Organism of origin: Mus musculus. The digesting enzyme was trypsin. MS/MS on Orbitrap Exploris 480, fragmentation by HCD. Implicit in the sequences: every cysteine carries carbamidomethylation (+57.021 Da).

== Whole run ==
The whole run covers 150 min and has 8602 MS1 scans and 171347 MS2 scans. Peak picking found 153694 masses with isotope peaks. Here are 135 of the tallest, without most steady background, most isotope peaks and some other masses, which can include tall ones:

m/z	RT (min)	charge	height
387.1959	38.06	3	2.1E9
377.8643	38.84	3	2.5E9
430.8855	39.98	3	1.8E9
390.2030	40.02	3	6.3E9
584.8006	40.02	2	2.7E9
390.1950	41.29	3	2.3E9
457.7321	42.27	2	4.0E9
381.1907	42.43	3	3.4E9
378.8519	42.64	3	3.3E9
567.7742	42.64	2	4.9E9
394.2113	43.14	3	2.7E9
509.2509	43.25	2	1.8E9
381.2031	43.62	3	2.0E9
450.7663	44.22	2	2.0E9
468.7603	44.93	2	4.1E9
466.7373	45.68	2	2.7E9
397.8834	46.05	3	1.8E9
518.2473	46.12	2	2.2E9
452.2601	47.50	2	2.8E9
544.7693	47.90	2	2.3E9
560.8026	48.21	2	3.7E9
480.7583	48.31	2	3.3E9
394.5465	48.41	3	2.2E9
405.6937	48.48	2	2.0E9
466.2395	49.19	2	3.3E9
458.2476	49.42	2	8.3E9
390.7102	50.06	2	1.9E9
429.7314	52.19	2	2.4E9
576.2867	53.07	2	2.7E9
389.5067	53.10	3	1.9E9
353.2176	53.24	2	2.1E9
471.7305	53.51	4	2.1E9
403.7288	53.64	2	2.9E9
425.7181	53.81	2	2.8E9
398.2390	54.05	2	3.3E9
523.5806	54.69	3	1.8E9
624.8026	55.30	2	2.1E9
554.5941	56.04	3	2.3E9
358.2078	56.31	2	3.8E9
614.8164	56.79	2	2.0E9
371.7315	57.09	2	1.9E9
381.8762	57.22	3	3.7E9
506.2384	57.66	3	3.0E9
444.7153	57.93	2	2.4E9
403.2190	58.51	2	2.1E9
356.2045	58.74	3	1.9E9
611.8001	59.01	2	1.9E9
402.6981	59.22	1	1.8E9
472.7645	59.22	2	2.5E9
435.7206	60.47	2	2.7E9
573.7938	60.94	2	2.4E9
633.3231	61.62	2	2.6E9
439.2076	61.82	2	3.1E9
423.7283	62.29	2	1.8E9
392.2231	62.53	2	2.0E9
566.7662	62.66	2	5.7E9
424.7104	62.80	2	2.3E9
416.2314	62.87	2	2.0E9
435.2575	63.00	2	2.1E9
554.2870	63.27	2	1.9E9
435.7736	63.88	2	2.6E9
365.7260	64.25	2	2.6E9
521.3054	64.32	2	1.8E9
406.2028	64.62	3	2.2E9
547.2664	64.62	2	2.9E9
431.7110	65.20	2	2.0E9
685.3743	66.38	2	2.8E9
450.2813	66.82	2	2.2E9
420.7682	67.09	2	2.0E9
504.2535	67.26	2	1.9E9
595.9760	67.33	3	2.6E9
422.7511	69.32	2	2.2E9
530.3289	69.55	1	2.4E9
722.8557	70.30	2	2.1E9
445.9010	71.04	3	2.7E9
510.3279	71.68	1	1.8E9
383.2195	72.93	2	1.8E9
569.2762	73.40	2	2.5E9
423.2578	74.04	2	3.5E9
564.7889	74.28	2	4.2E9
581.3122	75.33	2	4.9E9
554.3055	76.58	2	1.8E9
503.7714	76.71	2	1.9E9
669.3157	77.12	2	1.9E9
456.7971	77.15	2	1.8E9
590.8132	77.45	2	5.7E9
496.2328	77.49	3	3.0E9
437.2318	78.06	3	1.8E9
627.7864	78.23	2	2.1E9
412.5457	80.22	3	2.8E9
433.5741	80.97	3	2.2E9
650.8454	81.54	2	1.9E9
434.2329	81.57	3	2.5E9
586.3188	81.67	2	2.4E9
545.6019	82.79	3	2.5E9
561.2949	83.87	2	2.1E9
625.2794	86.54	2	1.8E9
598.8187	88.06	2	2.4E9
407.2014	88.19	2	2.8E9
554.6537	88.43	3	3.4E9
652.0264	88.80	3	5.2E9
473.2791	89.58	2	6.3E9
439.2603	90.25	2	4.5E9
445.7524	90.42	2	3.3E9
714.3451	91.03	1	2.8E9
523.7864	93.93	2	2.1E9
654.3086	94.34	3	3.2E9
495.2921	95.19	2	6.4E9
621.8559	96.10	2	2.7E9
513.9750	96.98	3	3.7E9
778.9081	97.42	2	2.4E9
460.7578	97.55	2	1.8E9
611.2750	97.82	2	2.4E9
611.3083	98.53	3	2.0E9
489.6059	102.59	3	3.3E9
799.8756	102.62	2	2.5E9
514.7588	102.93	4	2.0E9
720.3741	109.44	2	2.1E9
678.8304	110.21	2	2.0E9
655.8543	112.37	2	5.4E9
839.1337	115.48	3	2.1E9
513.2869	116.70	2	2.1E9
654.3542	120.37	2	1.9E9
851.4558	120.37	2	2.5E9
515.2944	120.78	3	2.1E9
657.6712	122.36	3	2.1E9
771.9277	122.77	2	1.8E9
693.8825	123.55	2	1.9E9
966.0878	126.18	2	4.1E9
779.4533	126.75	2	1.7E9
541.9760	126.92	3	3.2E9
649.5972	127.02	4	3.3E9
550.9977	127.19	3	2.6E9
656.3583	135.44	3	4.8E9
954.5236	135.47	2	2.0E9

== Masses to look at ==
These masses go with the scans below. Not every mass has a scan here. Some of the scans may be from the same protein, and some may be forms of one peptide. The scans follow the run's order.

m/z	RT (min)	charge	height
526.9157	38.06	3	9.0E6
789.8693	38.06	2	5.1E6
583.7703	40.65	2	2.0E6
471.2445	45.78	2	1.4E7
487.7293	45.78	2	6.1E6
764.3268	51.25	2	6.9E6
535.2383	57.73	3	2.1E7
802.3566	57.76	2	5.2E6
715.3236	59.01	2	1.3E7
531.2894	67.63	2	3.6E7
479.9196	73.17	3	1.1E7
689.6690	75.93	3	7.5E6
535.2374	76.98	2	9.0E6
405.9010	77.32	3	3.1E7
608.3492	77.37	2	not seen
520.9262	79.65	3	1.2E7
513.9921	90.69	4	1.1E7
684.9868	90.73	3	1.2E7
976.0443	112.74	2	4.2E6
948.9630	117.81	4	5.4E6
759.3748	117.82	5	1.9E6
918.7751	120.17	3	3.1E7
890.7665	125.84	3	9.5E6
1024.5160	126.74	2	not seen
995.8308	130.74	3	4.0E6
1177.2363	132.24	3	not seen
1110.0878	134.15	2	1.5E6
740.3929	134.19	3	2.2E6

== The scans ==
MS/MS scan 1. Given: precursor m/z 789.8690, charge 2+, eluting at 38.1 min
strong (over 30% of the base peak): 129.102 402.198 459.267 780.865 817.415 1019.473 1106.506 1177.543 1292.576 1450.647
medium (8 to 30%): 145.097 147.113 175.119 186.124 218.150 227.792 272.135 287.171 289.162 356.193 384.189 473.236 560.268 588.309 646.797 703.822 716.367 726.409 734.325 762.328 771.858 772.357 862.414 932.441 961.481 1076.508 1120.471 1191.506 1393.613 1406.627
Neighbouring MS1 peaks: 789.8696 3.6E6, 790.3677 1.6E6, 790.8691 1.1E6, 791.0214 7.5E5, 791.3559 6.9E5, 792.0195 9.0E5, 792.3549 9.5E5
Matched peaks:
- y1 +R, 175.119
- y2 +N, 289.162
- y4 +AV, 459.267
- y5 +E, 588.309
- y6 +Q, 716.367
- y7 +T, 817.415
- y8 +D, 932.441
- y9 +S, 1019.473
- y10 +S, 1106.506
- y11 +A, 1177.543
- y12 +D, 1292.576
- y13 +T, 1393.613
- y14 +G, 1450.647
- b2 +KG, 186.124
- b3 +T, 287.171
- b4 +D, 402.198
- b5 +A, 473.236
- b6 +S, 560.268
- b8 +SD, 762.328
- b11 +TQE, 1120.471
- b12 +A, 1191.506
- y2-NH3, 272.135
- b4-H2O, 384.189
- a8, 734.325
- prec-H2O(2+), 780.865
Leading candidate: KGTDASSDTQEAVNR (0.99)
Protein: DNA-directed RNA polymerase I subunit RPA34 (Polr1g, Q76KJ5)
Further peaks fit a co-eluting peptide: ATNSEDVKEEEEAK, charge 2, m/z 789.86; its peaks: y1 147.113, y2 218.150, y7 862.414, y8 961.481, y9 1076.508, y12 1406.627

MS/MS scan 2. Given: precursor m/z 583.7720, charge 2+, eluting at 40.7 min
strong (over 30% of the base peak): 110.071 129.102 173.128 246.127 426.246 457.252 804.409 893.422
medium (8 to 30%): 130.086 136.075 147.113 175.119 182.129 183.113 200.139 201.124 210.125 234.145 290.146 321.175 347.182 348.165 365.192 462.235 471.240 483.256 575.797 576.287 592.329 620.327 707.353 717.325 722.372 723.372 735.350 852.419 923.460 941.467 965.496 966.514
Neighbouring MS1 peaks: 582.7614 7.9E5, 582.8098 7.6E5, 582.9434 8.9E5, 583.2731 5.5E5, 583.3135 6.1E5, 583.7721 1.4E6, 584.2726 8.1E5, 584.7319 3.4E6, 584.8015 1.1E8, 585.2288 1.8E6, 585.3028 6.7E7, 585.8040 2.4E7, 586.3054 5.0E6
Matched peaks:
- y1 +R, 175.119
- y4 +PPG, 426.246
- y6 +GH, 620.327
- y7 +N[Deamidated], 735.350
- y9 +SA, 893.422
- a2, 246.127
- imm(H), 110.071
Leading candidate: CISAN[Deamidated]GHPPGR (0.90)
Protein: Cd155 (Pvr, Q91WP1)

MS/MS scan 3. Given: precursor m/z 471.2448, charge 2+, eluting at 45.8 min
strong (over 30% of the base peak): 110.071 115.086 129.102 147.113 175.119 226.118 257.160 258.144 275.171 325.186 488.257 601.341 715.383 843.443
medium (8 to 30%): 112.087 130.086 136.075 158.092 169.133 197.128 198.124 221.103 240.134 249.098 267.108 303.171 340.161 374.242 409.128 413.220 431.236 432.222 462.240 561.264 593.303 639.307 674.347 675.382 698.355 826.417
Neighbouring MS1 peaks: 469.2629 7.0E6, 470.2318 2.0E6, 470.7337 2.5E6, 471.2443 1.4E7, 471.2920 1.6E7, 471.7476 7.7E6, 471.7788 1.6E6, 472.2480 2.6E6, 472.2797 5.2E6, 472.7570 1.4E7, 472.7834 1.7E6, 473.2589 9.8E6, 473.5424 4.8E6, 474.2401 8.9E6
Matched peaks:
- y1 +R, 175.119
- y4 +EAG, 432.222
- y5 +E, 561.264
- y6 +L, 674.347
- b5, 639.307
- y1-NH3, 158.092
- prec-H2O(2+), 462.240
- imm(R-NH3), 112.087
Leading candidate: [Gln->pyro-Glu]-QRLEEAGR (0.90)
Protein: ADP-ribosylhydrolase ARH1 (Adprh, P54923)

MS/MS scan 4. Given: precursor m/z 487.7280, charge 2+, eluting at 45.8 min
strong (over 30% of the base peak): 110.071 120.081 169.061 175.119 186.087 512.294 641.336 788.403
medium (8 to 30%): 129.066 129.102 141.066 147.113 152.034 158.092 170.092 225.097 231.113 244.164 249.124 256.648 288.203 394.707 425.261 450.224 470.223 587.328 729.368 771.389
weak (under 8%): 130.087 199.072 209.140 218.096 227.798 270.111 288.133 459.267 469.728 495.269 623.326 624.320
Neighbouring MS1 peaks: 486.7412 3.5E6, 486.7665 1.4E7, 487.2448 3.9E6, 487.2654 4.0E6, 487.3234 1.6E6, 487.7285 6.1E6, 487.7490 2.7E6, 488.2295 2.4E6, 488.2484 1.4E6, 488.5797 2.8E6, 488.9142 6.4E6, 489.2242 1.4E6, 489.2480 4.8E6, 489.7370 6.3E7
Matched peaks:
- y1 +K, 147.113
- y7, 729.368
- y1-H2O, 129.102
- y1-NH3, 130.087
- a2, 218.096
- imm(H), 110.071
Leading candidate: NMGGLMHSK (0.90)
Protein: OTU domain-containing protein 7B (Otud7b, B2RUR8)
Further peaks fit a co-eluting peptide: GQFESHLR, charge 2, m/z 487.25; its peaks: y1 175.119, b2 186.087, y2 288.203, y3 425.261, y4 512.294, y5 641.336, y6 788.403

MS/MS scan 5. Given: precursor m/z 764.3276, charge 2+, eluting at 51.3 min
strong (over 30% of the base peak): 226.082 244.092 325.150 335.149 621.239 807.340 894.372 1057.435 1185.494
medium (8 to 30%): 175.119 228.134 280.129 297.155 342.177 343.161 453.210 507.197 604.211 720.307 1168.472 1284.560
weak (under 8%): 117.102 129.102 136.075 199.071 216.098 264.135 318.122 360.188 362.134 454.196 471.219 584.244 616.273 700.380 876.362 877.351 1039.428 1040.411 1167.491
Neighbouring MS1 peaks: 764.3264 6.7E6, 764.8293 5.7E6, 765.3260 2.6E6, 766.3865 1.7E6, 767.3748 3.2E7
Matched peaks:
- y1 +R, 175.119
- y2 +C, 335.149
- y4 +GD, 507.197
- y5 +N, 621.239
- y6 +V, 720.307
- y7 +S, 807.340
- y8 +S, 894.372
- y9 +Y, 1057.435
- y10 +Q, 1185.494
- y11 +V, 1284.560
- b2 +EN, 244.092
- b3 +V, 343.161
- b4 +Q, 471.219
- y2-NH3, 318.122
- y5-NH3, 604.211
- y8-H2O, 876.362
- y8-NH3, 877.351
- y9-H2O, 1039.428
- y9-NH3, 1040.411
- y10-H2O, 1167.491
- y10-NH3, 1168.472
- y10-H2O(2+), 584.244
- b2-H2O, 226.082
- b3-H2O, 325.150
- b4-H2O, 453.210
- b4-NH3, 454.196
- b5-H2O, 616.273
- a2, 216.098
- int. VQ, 228.134
- int. NVQ, 342.177
- imm(Y), 136.075
Leading candidate: ENVQYSSVNGDCR (0.99)
Protein: Cd155 (Pvr, Q91WP1)

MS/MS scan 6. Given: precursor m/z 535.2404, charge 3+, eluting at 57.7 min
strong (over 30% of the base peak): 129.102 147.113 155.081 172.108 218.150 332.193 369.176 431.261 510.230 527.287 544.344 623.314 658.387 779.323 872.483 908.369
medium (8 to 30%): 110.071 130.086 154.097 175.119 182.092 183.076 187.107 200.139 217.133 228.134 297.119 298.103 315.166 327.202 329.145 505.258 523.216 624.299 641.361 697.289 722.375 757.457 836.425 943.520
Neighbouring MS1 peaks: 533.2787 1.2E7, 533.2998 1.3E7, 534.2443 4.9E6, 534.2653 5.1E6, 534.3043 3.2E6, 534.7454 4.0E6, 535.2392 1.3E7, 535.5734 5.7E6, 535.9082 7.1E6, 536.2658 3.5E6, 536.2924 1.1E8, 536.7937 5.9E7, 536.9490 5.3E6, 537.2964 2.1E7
Matched peaks:
- y1 +R, 175.119
- y5, 505.258
- y8 +GGC, 779.323
- y9 +E, 908.369
- y10(2+) +H, 523.216
- y13(2+) +FNS, 697.289
- imm(H), 110.071
Leading candidate: IPFNSHEGGCGAAMR (0.90)
Protein: ADP-ribosylhydrolase ARH1 (Adprh, P54923)

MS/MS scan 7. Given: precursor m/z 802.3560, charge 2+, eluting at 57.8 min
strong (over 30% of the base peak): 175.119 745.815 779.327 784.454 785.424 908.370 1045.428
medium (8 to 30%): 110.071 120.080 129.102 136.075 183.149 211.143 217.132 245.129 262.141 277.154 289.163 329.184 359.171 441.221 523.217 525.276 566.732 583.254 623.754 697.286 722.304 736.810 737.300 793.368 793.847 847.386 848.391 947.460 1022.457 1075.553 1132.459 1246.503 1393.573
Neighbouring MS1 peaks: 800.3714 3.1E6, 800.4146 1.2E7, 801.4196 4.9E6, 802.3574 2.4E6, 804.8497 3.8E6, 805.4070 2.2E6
Same neutral mass as scan 6, at another charge and at about the same time. Shared peaks include that scan's y1, y8, y9, y10(2+) and y13(2+).
Matched peaks:
- y1 +R, 175.119
- y7, 722.304
- y8 +G, 779.327
- y9 +E, 908.370
- y10 +H, 1045.428
- y10(2+), 523.217
- y11 +S, 1132.459
- y11(2+), 566.732
- y12 +N, 1246.503
- y12(2+), 623.754
- y13 +F, 1393.573
- y13(2+), 697.286
- y14(2+) +P, 745.815
- b2 +IP, 211.143
- y14-H2O(2+), 736.810
- y14-NH3(2+), 737.300
- a2, 183.149
- prec-NH3(2+), 793.847
- int. PF-CO, 217.132
- int. PF, 245.129
- int. PFN, 359.171
- imm(H), 110.071
- imm(F), 120.080
Leading candidate: IPFNSHEGGCGAAMR (0.99)
Protein: ADP-ribosylhydrolase ARH1 (Adprh, P54923)

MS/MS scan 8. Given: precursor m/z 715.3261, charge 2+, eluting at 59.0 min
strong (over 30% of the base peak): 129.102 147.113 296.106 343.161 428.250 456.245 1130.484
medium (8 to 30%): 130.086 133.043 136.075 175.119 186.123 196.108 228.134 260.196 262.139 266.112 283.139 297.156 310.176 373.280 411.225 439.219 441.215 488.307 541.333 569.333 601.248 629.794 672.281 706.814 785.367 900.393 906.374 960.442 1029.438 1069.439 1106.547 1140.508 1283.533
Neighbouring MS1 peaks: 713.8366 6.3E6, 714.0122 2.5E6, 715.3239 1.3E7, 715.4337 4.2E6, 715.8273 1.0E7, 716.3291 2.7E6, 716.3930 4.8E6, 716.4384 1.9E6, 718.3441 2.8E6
Matched peaks:
- y1 +K, 147.113
- y2 +Y, 310.176
- y3 +M, 441.215
- y4 +C, 601.248
- y5 +A, 672.281
- y6 +L, 785.367
- y7 +D, 900.393
- y8 +E, 1029.438
- y9 +T, 1130.484
- y10(2+) +K, 629.794
- b11, 1283.533
- y1-H2O, 129.102
- y1-NH3, 130.086
- b3-NH3, 283.139
- prec-NH3(2+), 706.814
- imm(C(cam)), 133.043
- imm(Y), 136.075
Leading candidate: NGKTEDLACMYK (0.99)
Protein: Cullin-3 (Cul3, Q9JLV5)

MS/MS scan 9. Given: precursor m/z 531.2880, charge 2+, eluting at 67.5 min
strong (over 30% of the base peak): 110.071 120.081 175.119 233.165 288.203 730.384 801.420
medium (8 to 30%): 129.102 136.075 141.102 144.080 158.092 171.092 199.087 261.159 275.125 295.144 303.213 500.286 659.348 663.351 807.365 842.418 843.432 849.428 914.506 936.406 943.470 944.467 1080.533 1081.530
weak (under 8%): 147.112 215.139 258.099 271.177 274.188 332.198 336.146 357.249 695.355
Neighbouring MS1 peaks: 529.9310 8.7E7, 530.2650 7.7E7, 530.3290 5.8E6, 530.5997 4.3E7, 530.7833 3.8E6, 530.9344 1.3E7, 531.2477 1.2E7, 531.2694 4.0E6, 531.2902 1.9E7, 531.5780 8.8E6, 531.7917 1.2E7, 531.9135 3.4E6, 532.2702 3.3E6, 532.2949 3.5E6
Matched peaks:
- y1 +R, 175.119
- y2 +L, 288.203
- y6, 730.384
- y7 +A, 801.420
- y8 +L, 914.506
- b2 +FL, 261.159
- b3 +A, 332.198
- b6 +AQQ, 659.348
- y1-NH3, 158.092
- y2-NH3, 271.177
- a2, 233.165
- imm(F), 120.081
Leading candidate: FLAAQQDLR (0.99)
Protein: Cd155 (Pvr, Q91WP1)

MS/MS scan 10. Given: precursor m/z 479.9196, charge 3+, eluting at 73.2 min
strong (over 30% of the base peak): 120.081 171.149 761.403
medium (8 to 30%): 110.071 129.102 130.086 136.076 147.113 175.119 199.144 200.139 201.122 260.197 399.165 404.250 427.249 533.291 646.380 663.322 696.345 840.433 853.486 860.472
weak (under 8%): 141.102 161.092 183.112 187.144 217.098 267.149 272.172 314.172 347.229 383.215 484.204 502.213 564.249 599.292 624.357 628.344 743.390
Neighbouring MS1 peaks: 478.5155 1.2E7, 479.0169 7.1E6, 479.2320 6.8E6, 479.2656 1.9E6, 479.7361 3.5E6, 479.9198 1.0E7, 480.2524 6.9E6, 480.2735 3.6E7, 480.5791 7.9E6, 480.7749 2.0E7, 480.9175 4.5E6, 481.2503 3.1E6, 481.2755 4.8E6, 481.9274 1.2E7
Matched peaks:
- y1 +R, 175.119
- y3 +HA, 383.215
- y5 +QI, 624.357
- y7 +SE, 840.433
- a2, 200.139
- imm(H), 110.071
Leading candidate: NLEQISEQIHAR (0.90)
Protein: SH3 domain-binding protein 5-like (Sh3bp5l, Q99LH9)
Further peaks fit a co-eluting peptide: VVDLEGSLK, charge 2, m/z 480.27; its peaks: y1 147.113, b2 199.144, y2 260.197, b3 314.172, y3 347.229, y4 404.250, y5 533.291, y6 646.380, y7 761.403, y8 860.472

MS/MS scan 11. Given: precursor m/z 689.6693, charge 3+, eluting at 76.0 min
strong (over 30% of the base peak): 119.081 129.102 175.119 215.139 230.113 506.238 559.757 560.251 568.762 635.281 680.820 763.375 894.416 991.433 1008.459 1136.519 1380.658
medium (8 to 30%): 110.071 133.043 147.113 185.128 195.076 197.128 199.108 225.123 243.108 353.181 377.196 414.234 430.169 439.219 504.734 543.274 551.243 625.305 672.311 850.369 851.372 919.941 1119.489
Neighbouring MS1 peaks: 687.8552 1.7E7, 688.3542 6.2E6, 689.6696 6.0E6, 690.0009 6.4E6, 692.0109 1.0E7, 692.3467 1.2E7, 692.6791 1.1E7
Matched peaks: no ion series assigned
Leading candidate: not identified

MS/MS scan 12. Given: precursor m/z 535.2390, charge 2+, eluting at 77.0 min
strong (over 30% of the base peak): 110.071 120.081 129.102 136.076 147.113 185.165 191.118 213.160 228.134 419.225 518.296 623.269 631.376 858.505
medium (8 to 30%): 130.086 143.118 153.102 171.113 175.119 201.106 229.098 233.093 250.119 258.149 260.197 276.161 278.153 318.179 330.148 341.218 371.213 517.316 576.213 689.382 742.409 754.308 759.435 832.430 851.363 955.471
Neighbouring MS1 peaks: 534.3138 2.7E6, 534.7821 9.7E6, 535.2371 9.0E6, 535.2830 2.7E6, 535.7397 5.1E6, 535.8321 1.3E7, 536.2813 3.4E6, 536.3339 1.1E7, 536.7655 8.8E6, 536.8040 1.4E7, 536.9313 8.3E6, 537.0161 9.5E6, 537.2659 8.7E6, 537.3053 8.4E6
Matched peaks:
- y1 +K, 147.113
- y5, 623.269
- y6 +M, 754.308
- y7 +P, 851.363
- y1-H2O, 129.102
- y1-NH3, 130.086
- y2-H2O, 258.149
- b2-H2O, 201.106
- a2, 191.118
- int. PMT, 330.148
- int. PMTMD, 576.213
- imm(F), 120.081
Leading candidate: AFPMTMDEK (0.99)
Protein: Cullin-3 (Cul3, Q9JLV5)

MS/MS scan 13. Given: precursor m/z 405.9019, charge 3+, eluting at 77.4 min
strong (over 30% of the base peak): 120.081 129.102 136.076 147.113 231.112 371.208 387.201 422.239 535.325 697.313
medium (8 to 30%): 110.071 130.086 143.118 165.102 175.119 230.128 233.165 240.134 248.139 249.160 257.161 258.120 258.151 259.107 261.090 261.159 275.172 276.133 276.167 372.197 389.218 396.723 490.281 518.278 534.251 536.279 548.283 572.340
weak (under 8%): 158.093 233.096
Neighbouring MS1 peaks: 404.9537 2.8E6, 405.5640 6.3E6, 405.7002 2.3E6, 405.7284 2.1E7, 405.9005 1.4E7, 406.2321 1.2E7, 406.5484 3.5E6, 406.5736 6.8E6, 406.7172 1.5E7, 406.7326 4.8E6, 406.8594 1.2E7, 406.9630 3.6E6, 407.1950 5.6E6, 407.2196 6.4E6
Matched peaks:
- y1 +K, 147.113
- y5, 572.340
- y1-H2O, 129.102
- y1-NH3, 130.086
- a2, 143.118
Leading candidate: GLMEVLPEAKK at M+1 (0.55); alternatively AVRFYFRQK at M+1 (0.05); alternatively another sequence or form (0.40)
Protein: ADP-ribosylhydrolase ARH1 (Adprh, P54923), if the peptide is right

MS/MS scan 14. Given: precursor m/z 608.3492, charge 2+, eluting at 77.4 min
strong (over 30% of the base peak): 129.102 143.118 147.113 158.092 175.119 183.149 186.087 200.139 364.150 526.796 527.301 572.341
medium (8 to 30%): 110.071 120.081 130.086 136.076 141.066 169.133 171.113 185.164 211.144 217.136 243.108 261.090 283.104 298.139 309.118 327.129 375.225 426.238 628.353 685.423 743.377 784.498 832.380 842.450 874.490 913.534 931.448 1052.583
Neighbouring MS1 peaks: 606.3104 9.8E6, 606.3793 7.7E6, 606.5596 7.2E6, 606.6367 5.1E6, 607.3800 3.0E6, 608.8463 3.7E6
Matched peaks:
- y1 +K, 147.113
- y5, 572.341
- y6 +L, 685.423
- y7 +V, 784.498
- y8 +E, 913.534
- b2 +GL, 171.113
- y1-H2O, 129.102
- y1-NH3, 130.086
- a2, 143.118
- int. PEA, 298.139
- int. PEAK, 426.238
Leading candidate: GLMEVLPEAKK at M+1 (0.99)
Protein: ADP-ribosylhydrolase ARH1 (Adprh, P54923)

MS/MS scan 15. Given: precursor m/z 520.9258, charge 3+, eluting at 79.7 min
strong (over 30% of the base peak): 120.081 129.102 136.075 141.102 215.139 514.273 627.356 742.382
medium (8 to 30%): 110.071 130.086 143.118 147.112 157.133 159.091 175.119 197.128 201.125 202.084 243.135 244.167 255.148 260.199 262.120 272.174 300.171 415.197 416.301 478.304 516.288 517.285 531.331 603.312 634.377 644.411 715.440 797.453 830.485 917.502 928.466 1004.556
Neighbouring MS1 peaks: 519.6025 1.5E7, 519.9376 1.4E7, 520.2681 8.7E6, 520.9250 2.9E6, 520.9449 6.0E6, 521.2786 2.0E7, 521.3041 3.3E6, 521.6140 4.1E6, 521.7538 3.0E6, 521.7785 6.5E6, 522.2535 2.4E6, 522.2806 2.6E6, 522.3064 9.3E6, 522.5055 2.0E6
Matched peaks:
- y1 +R, 175.119
- y2 +P, 272.174
- y7, 830.485
- y8 +S, 917.502
- y9 +S, 1004.556
- y11(2+) +SN, 603.312
- y2-NH3, 255.148
Leading candidate: PGGSGSNSSETKLSPR (0.90)
Protein: SH3 domain-binding protein 5-like (Sh3bp5l, Q99LH9)

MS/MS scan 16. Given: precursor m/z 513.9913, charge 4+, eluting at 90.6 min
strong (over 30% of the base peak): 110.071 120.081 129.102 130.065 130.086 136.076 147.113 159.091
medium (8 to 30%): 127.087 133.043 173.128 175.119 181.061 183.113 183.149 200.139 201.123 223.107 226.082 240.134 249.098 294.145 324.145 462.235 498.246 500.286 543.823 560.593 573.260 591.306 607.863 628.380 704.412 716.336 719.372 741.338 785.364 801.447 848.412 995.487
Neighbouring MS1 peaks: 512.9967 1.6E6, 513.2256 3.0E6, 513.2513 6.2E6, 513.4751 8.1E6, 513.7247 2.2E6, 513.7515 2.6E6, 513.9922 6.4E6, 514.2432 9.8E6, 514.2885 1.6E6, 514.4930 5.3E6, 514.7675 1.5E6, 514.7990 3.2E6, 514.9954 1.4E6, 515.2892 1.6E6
Matched peaks:
- y1 +K, 147.113
- y3 +WE, 462.235
- y5 +KE, 719.372
- y6 +E, 848.412
- y7 +F, 995.487
- y7(2+), 498.246
- y10(2+) +WSY, 716.336
- y1-H2O, 129.102
- y1-NH3, 130.086
- y3-NH3(2+), 223.107
- b2-H2O, 226.082
- int. HW, 324.145
- imm(H), 110.071
- imm(F), 120.081
- imm(Y), 136.076
- imm(W), 159.091
Leading candidate: ENLQHWSYFEKEWEK (0.90)
Protein: ADP-ribosylhydrolase ARH1 (Adprh, P54923)

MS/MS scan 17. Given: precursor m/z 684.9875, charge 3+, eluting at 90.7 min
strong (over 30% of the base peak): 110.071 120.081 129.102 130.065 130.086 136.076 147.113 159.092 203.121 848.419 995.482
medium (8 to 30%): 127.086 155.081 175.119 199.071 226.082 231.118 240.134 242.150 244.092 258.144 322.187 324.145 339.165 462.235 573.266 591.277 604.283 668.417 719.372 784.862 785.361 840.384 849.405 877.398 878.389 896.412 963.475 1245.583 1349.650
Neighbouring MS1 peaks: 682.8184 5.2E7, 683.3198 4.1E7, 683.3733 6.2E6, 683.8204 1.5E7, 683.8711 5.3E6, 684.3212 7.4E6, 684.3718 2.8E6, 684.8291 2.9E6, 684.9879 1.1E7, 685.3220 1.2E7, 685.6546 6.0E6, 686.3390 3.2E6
The same neutral mass as scan 16, at another charge and at about the same time. Shared peaks include that scan's y1, y3, y5, y6 and y7.
Matched peaks:
- y1 +K, 147.113
- y3 +WE, 462.235
- y4 +E, 591.277
- y5 +K, 719.372
- y6 +E, 848.419
- y7 +F, 995.482
- y9 +SY, 1245.583
- y11(2+) +HW, 784.862
- b2 +EN, 244.092
- y1-H2O, 129.102
- y1-NH3, 130.086
- y2-H2O, 258.144
- y4-H2O, 573.266
- y12-NH3(2+), 840.384
- b2-H2O, 226.082
- b3-H2O, 339.165
- b5-H2O, 604.283
- b7-H2O, 877.398
- int. LQ, 242.150
- int. HW, 324.145
- imm(H), 110.071
- imm(F), 120.081
- imm(Y), 136.076
- imm(W), 159.092
- y11(2+) M+1, 785.361
Leading candidate: ENLQHWSYFEKEWEK (0.99)
Protein: ADP-ribosylhydrolase ARH1 (Adprh, P54923)

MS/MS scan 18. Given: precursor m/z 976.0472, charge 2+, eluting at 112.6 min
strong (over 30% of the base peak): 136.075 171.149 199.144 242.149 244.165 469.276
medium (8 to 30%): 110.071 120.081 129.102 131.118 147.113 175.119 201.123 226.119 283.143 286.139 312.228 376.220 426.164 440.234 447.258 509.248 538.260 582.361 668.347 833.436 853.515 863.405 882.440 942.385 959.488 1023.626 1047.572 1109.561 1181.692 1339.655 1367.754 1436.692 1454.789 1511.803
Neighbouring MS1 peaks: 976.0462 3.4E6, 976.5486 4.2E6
Matched peaks:
- y1 +K, 147.113
- y2 +P, 244.165
- y4 +PQ, 469.276
- y5 +L, 582.361
- y8 +SAL, 853.515
- y10 +GL, 1023.626
- y12 +GT, 1181.692
- y14 +GE, 1367.754
- y15 +S, 1454.789
- y16 +G, 1511.803
- b2 +VV, 199.144
- b3 +L, 312.228
- y1-H2O, 129.102
- a2, 171.149
- int. LS, 201.123
- int. PQ, 226.119
- int. LQ, 242.149
Leading candidate: VVLQGSGEGTGLSALLPQPK (0.99)
Protein: Papillary Renal Cell carcinoma (Translocation-associated) (Prcc, Q9EQC8)

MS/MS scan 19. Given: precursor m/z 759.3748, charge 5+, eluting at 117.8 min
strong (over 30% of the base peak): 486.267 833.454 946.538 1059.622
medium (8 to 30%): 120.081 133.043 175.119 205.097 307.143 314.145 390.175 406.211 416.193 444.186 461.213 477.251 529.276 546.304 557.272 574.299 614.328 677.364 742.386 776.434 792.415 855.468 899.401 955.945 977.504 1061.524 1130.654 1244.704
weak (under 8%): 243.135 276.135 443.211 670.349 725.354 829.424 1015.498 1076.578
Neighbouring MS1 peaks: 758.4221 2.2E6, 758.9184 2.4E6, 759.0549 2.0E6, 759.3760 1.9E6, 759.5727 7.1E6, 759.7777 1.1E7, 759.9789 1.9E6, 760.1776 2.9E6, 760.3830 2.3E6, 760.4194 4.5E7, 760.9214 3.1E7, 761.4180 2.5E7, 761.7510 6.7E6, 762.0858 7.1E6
Matched peaks:
- y1 +R, 175.119
- y4 +PVD, 486.267
- y5 +Q, 614.328
- y6 +Q, 742.386
- y7 +L, 855.468
- y8 +C, 1015.498
- b15(2+), 899.401
- b16(2+) +L, 955.945
- y6-NH3, 725.354
- imm(F), 120.081
- imm(C(cam)), 133.043
Leading candidate: FESVSHLISYHMDNHLPIISAGSELCLQQPVDR (0.90)
Protein: SHC-transforming protein 1 (Shc1, P98083)

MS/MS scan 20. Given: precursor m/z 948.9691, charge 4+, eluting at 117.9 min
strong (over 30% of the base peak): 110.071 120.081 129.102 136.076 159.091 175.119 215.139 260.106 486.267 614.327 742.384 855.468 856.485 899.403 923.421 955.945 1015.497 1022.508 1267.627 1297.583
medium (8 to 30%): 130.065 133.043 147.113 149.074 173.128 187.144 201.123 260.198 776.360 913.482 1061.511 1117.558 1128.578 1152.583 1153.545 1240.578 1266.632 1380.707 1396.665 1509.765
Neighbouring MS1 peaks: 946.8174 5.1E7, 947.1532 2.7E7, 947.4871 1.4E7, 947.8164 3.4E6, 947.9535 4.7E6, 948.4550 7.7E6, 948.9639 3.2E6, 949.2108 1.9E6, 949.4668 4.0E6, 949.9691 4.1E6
The same neutral mass as scan 19, at another charge and at about the same time. Shared peaks include that scan's b15(2+), b16(2+), y1, y4, y5, y6, y7 and y8.
Matched peaks:
- y1 +R, 175.119
- y4 +PVD, 486.267
- y5 +Q, 614.327
- y6 +Q, 742.384
- y7 +L, 855.468
- y8 +C, 1015.497
- y9 +L, 1128.578
- b8, 913.482
- b15(2+), 899.403
- b16(2+) +L, 955.945
- b19(2+) +PII, 1117.558
- int. IS-CO, 173.128
- int. IS, 201.123
- imm(H), 110.071
- imm(F), 120.081
- imm(C(cam)), 133.043
- imm(Y), 136.076
Leading candidate: FESVSHLISYHMDNHLPIISAGSELCLQQPVDR (0.90)
Protein: SHC-transforming protein 1 (Shc1, P98083)

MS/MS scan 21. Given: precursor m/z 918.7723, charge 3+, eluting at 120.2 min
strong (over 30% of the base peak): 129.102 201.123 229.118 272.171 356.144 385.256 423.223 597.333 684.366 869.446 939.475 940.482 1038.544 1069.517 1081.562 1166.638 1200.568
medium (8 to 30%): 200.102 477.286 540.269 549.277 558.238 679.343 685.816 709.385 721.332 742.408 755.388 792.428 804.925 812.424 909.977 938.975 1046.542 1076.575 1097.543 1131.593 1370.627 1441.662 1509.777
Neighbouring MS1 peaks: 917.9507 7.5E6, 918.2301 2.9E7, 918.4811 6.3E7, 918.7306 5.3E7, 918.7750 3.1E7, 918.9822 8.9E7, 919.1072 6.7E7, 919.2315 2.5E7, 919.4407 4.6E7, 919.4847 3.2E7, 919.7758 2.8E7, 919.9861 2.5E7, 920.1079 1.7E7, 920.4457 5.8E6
Matched peaks:
- y2 +PR, 272.171
- y3 +L, 385.256
- y5 +PD, 597.333
- y6 +S, 684.366
- y7 +Q, 812.424
- y8 +G, 869.446
- y9 +A, 940.482
- y11 +ME, 1200.568
- b13, 1370.627
- b13(2+), 685.816
- b14 +A, 1441.662
- b14(2+), 721.332
- int. TV, 201.123
- int. DL, 229.118
- int. PDLP, 423.223
Leading candidate: VSDDTVMHLATAEALMEAGQSPDLPR (0.90)
Protein: ADP-ribosylhydrolase ARH1 (Adprh, P54923)
Further peaks fit a co-eluting peptide: QSKPVTTPEEIAQVATISANGDKDIGNIISDAMKK, charge 4, m/z 918.23; its peaks: y4 477.286, y6 679.343, b7 742.408, y7 792.428, y10 1076.575, b10 1097.543

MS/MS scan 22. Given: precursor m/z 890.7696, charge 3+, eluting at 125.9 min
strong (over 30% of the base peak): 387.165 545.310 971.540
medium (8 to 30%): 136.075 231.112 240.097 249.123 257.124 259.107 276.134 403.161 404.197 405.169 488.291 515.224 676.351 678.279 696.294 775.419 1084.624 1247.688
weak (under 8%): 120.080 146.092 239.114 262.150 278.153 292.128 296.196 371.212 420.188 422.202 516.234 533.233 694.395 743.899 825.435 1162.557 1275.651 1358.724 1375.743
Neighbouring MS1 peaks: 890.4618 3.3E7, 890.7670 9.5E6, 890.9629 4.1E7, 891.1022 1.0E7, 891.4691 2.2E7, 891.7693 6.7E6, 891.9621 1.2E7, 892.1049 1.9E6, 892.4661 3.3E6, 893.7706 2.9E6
Matched peaks:
- y2 +SR, 262.150
- y11, 1162.557
- y12 +L, 1275.651
- imm(Y), 136.075
Leading candidate: SESGGLGVSMVEYVLSSSPADKLDSR (0.60); alternatively another sequence or form (0.40)
Protein: Pumilio homolog 2 (Pum2, Q80U58), if the peptide is right
Further peaks fit a co-eluting peptide: EFQQYLPVVMGPLMK, charge 2, m/z 890.46; its peaks: y2 278.153, y4 488.291, b4 533.233, y5 545.310, y6 676.351, b5 696.294, y7 775.419, y9 971.540, y10 1084.624, y11 1247.688, y12 1375.743

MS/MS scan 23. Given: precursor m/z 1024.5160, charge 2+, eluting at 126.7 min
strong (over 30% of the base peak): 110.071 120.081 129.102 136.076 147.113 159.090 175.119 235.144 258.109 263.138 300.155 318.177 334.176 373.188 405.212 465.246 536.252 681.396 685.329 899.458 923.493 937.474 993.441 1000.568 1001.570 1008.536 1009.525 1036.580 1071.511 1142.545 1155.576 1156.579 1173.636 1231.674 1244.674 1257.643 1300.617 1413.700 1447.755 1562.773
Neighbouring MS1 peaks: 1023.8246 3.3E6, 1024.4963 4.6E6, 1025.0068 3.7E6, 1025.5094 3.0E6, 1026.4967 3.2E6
Matched peaks:
- y1 +K, 147.113
- y3 +NG, 318.177
- y4 +F, 465.246
- y6 +GY, 685.329
- y8 +TL, 899.458
- y10 +GD, 1071.511
- y11 +A, 1142.545
- y13 +SA, 1300.617
- y14 +L, 1413.700
- b2 +YV, 263.138
- b3 +A, 334.176
- b4 +A, 405.212
- b5 +M, 536.252
- y1-H2O, 129.102
- a2, 235.144
- int. VAAM, 373.188
- imm(F), 120.081
- imm(Y), 136.076
Leading candidate: YVAAMVLSAAGDTLGYFNGK (0.90)
Protein: ADP-ribosylhydrolase ARH1 (Adprh, P54923)

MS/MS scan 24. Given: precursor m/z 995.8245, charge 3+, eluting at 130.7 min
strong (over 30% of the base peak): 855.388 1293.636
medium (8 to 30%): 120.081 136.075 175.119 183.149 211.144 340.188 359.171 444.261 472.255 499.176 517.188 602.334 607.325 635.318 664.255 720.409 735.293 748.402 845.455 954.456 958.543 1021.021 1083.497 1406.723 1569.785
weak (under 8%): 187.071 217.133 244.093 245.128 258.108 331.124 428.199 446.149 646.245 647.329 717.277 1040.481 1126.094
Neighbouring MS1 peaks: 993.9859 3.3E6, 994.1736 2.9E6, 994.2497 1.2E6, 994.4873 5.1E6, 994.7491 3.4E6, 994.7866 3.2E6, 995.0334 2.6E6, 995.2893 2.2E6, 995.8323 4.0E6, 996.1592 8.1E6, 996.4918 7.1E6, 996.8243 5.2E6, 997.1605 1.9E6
Matched peaks:
- y1 +R, 175.119
- y7, 855.388
- y7(2+), 428.199
- y8 +V, 954.456
- y9 +E, 1083.497
- y11 +PL, 1293.636
- y11(2+), 647.329
- y12 +L, 1406.723
- y13 +Y, 1569.785
- y18(2+), 1021.021
- y20(2+) +PI, 1126.094
- b5, 446.149
- b6 +A, 517.188
- b7 +F, 664.255
- b8 +A, 735.293
- b6-H2O, 499.176
- b7-H2O, 646.245
- b8-H2O, 717.277
- int. PI-CO, 183.149
- int. GE, 187.071
- int. PI, 211.144
- int. PF-CO, 217.133
- int. GGE, 244.093
- int. PF, 245.128
- int. GEA, 258.108
- int. SGGE, 331.124
- int. PLE, 340.188
- int. PFGG, 359.171
- int. PFGGI, 472.255
- int. PFGGIY, 635.318
- imm(F), 120.081
- imm(Y), 136.075
Leading candidate: DSGGEAFAPIPFGGIYLPLEVPASQCHR (0.90)
Protein: OTU domain-containing protein 7B (Otud7b, B2RUR8)

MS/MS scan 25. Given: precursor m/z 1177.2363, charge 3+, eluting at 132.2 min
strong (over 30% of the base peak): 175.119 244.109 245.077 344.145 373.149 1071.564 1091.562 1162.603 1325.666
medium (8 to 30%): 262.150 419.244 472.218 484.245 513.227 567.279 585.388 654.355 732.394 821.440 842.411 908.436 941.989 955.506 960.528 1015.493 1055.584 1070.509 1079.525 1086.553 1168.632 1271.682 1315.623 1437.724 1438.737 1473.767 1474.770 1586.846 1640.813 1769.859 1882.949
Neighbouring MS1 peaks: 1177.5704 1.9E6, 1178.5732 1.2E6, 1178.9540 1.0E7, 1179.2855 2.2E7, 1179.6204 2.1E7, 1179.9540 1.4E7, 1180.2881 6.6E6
Matched peaks:
- y1 +R, 175.119
- y3 +MI, 419.244
- y7, 821.440
- y9 +HQ, 1086.553
- y11 +ND, 1315.623
- b2 +ED, 245.077
- b3 +V, 344.145
- y18-NH3(2+), 1070.509
Leading candidate: EDVLNSLNNNFLQTLNQAWNDHQTAMVMIR (0.60); alternatively another sequence or form (0.40)
Protein: Cullin-3 (Cul3, Q9JLV5), if the peptide is right
Further peaks fit a co-eluting peptide: GWEVLESDLYAMNFNPIISR, charge 2, m/z 1177.57; its peaks: b2 244.109, y2 262.150, b3 373.149, b4 472.218, y8 960.528, y9 1091.562, y10 1162.603, y11 1325.666, y14 1640.813, y15 1769.859

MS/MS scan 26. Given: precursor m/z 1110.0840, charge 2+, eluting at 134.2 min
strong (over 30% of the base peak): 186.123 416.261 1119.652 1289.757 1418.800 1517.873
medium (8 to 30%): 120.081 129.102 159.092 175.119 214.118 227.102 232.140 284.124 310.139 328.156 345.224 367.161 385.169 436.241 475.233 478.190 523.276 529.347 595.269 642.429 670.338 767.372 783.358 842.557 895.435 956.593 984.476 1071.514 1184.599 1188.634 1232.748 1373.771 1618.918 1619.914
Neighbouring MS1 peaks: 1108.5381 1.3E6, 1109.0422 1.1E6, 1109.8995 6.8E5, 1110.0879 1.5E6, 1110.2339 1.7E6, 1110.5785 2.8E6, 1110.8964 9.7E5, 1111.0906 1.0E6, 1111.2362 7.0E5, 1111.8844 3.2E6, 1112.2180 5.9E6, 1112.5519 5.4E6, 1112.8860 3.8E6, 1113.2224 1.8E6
Matched peaks:
- y1 +R, 175.119
- y2 +G, 232.140
- y3 +I, 345.224
- y4 +A, 416.261
- y5 +L, 529.347
- y6 +L, 642.429
- y9 +NTV, 956.593
- y10 +Y, 1119.652
- y12 +GI, 1289.757
- y13 +E, 1418.800
- y14 +V, 1517.873
- y15 +T, 1618.918
- b8-H2O, 783.358
- int. PE, 227.102
- int. EGP, 284.124
- int. TEGP, 385.169
- y15 M+1, 1619.914
Leading candidate: STEGPETVEGIYNTVLLAIGR (0.99)
Protein: Thioredoxin reductase 3 (Txnrd3, Q99MD6)

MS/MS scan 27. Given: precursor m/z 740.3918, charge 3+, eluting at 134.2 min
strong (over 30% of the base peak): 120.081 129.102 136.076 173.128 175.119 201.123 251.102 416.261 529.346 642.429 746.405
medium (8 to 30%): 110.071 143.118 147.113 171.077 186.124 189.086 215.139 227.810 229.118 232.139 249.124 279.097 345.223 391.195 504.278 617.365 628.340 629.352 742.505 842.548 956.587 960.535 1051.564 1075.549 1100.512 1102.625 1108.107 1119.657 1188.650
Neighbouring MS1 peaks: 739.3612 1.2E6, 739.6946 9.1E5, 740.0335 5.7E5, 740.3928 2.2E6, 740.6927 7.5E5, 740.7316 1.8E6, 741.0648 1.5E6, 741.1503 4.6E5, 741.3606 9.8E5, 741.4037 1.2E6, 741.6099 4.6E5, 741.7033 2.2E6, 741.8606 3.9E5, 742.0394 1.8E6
The same neutral mass as scan 26, at another charge and at about the same time. Shared peaks include that scan's y1, y2, y3, y4, y5, y6, y9 and y10.
Matched peaks:
- y1 +R, 175.119
- y2 +G, 232.139
- y3 +I, 345.223
- y4 +A, 416.261
- y5 +L, 529.346
- y6 +L, 642.429
- y8 +TV, 842.548
- y9 +N, 956.587
- y10 +Y, 1119.657
- b2 +ST, 189.086
- b11, 1100.512
- y10-NH3, 1102.625
- b2-H2O, 171.077
- int. TV-CO, 173.128
- int. TV, 201.123
- int. VE, 229.118
- int. IYN, 391.195
- imm(Y), 136.076
Leading candidate: STEGPETVEGIYNTVLLAIGR (0.99)
Protein: Thioredoxin reductase 3 (Txnrd3, Q99MD6)

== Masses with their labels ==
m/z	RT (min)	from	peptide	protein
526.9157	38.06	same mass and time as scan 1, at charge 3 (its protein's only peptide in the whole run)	KGTDASSDTQEAVNR	Polr1g (rests on one peptide)
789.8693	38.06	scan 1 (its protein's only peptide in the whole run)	KGTDASSDTQEAVNR	Polr1g (rests on one peptide)
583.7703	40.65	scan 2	CISAN[Deamidated]GHPPGR	Pvr
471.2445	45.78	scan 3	[Gln->pyro-Glu]-QRLEEAGR	Adprh
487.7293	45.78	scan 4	NMGGLMHSK	Otud7b
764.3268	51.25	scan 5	ENVQYSSVNGDCR	Pvr
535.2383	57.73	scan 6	IPFNSHEGGCGAAMR	Adprh
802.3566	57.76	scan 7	IPFNSHEGGCGAAMR	Adprh
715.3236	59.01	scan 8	NGKTEDLACMYK	Cul3
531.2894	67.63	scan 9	FLAAQQDLR	Pvr
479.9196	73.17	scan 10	NLEQISEQIHAR	Sh3bp5l
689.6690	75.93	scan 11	not assigned	-
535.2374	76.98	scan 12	AFPMTMDEK	Cul3
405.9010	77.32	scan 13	GLMEVLPEAKK at M+1 (uncertain)	Adprh, if the peptide is right
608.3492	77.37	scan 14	GLMEVLPEAKK at M+1	Adprh
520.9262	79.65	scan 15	PGGSGSNSSETKLSPR	Sh3bp5l
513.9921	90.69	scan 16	ENLQHWSYFEKEWEK	Adprh
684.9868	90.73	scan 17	ENLQHWSYFEKEWEK	Adprh
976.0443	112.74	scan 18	VVLQGSGEGTGLSALLPQPK	Prcc
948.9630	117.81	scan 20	FESVSHLISYHMDNHLPIISAGSELCLQQPVDR	Shc1
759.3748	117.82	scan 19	FESVSHLISYHMDNHLPIISAGSELCLQQPVDR	Shc1
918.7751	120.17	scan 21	VSDDTVMHLATAEALMEAGQSPDLPR	Adprh
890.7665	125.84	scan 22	SESGGLGVSMVEYVLSSSPADKLDSR (uncertain)	Pum2, if the peptide is right
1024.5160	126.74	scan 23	YVAAMVLSAAGDTLGYFNGK	Adprh
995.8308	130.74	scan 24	DSGGEAFAPIPFGGIYLPLEVPASQCHR	Otud7b
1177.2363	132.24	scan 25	EDVLNSLNNNFLQTLNQAWNDHQTAMVMIR (uncertain)	Cul3, if the peptide is right
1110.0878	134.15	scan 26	STEGPETVEGIYNTVLLAIGR	Txnrd3
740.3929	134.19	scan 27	STEGPETVEGIYNTVLLAIGR	Txnrd3

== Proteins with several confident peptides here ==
- Scans 2, 5 and 9: 3 peptides of Cd155 (Pvr, Q91WP1). These scans cover residues 96-104, 166-176 and 387-399 of its 408 residues.
- Scans 3, 6, 7, 14, 16, 17, 21 and 23: 6 peptides of ADP-ribosylhydrolase ARH1 (Adprh, P54923). These scans cover residues 9-28, 58-83, 125-139, 199-209, 220-234 and 340-347 of its 362 residues. Scan 13 may belong here too.
- Scans 4 and 24: 2 peptides of OTU domain-containing protein 7B (Otud7b, B2RUR8). These scans cover residues 320-347 and 520-528 of its 840 residues.
- Scans 8 and 12: 2 peptides of Cullin-3 (Cul3, Q9JLV5). These scans cover residues 20-28 and 290-301 of its 768 residues. Scan 25 may belong here too.
- Scans 10 and 15: 2 peptides of SH3 domain-binding protein 5-like (Sh3bp5l, Q99LH9). These scans cover residues 36-51 and 263-274 of its 392 residues.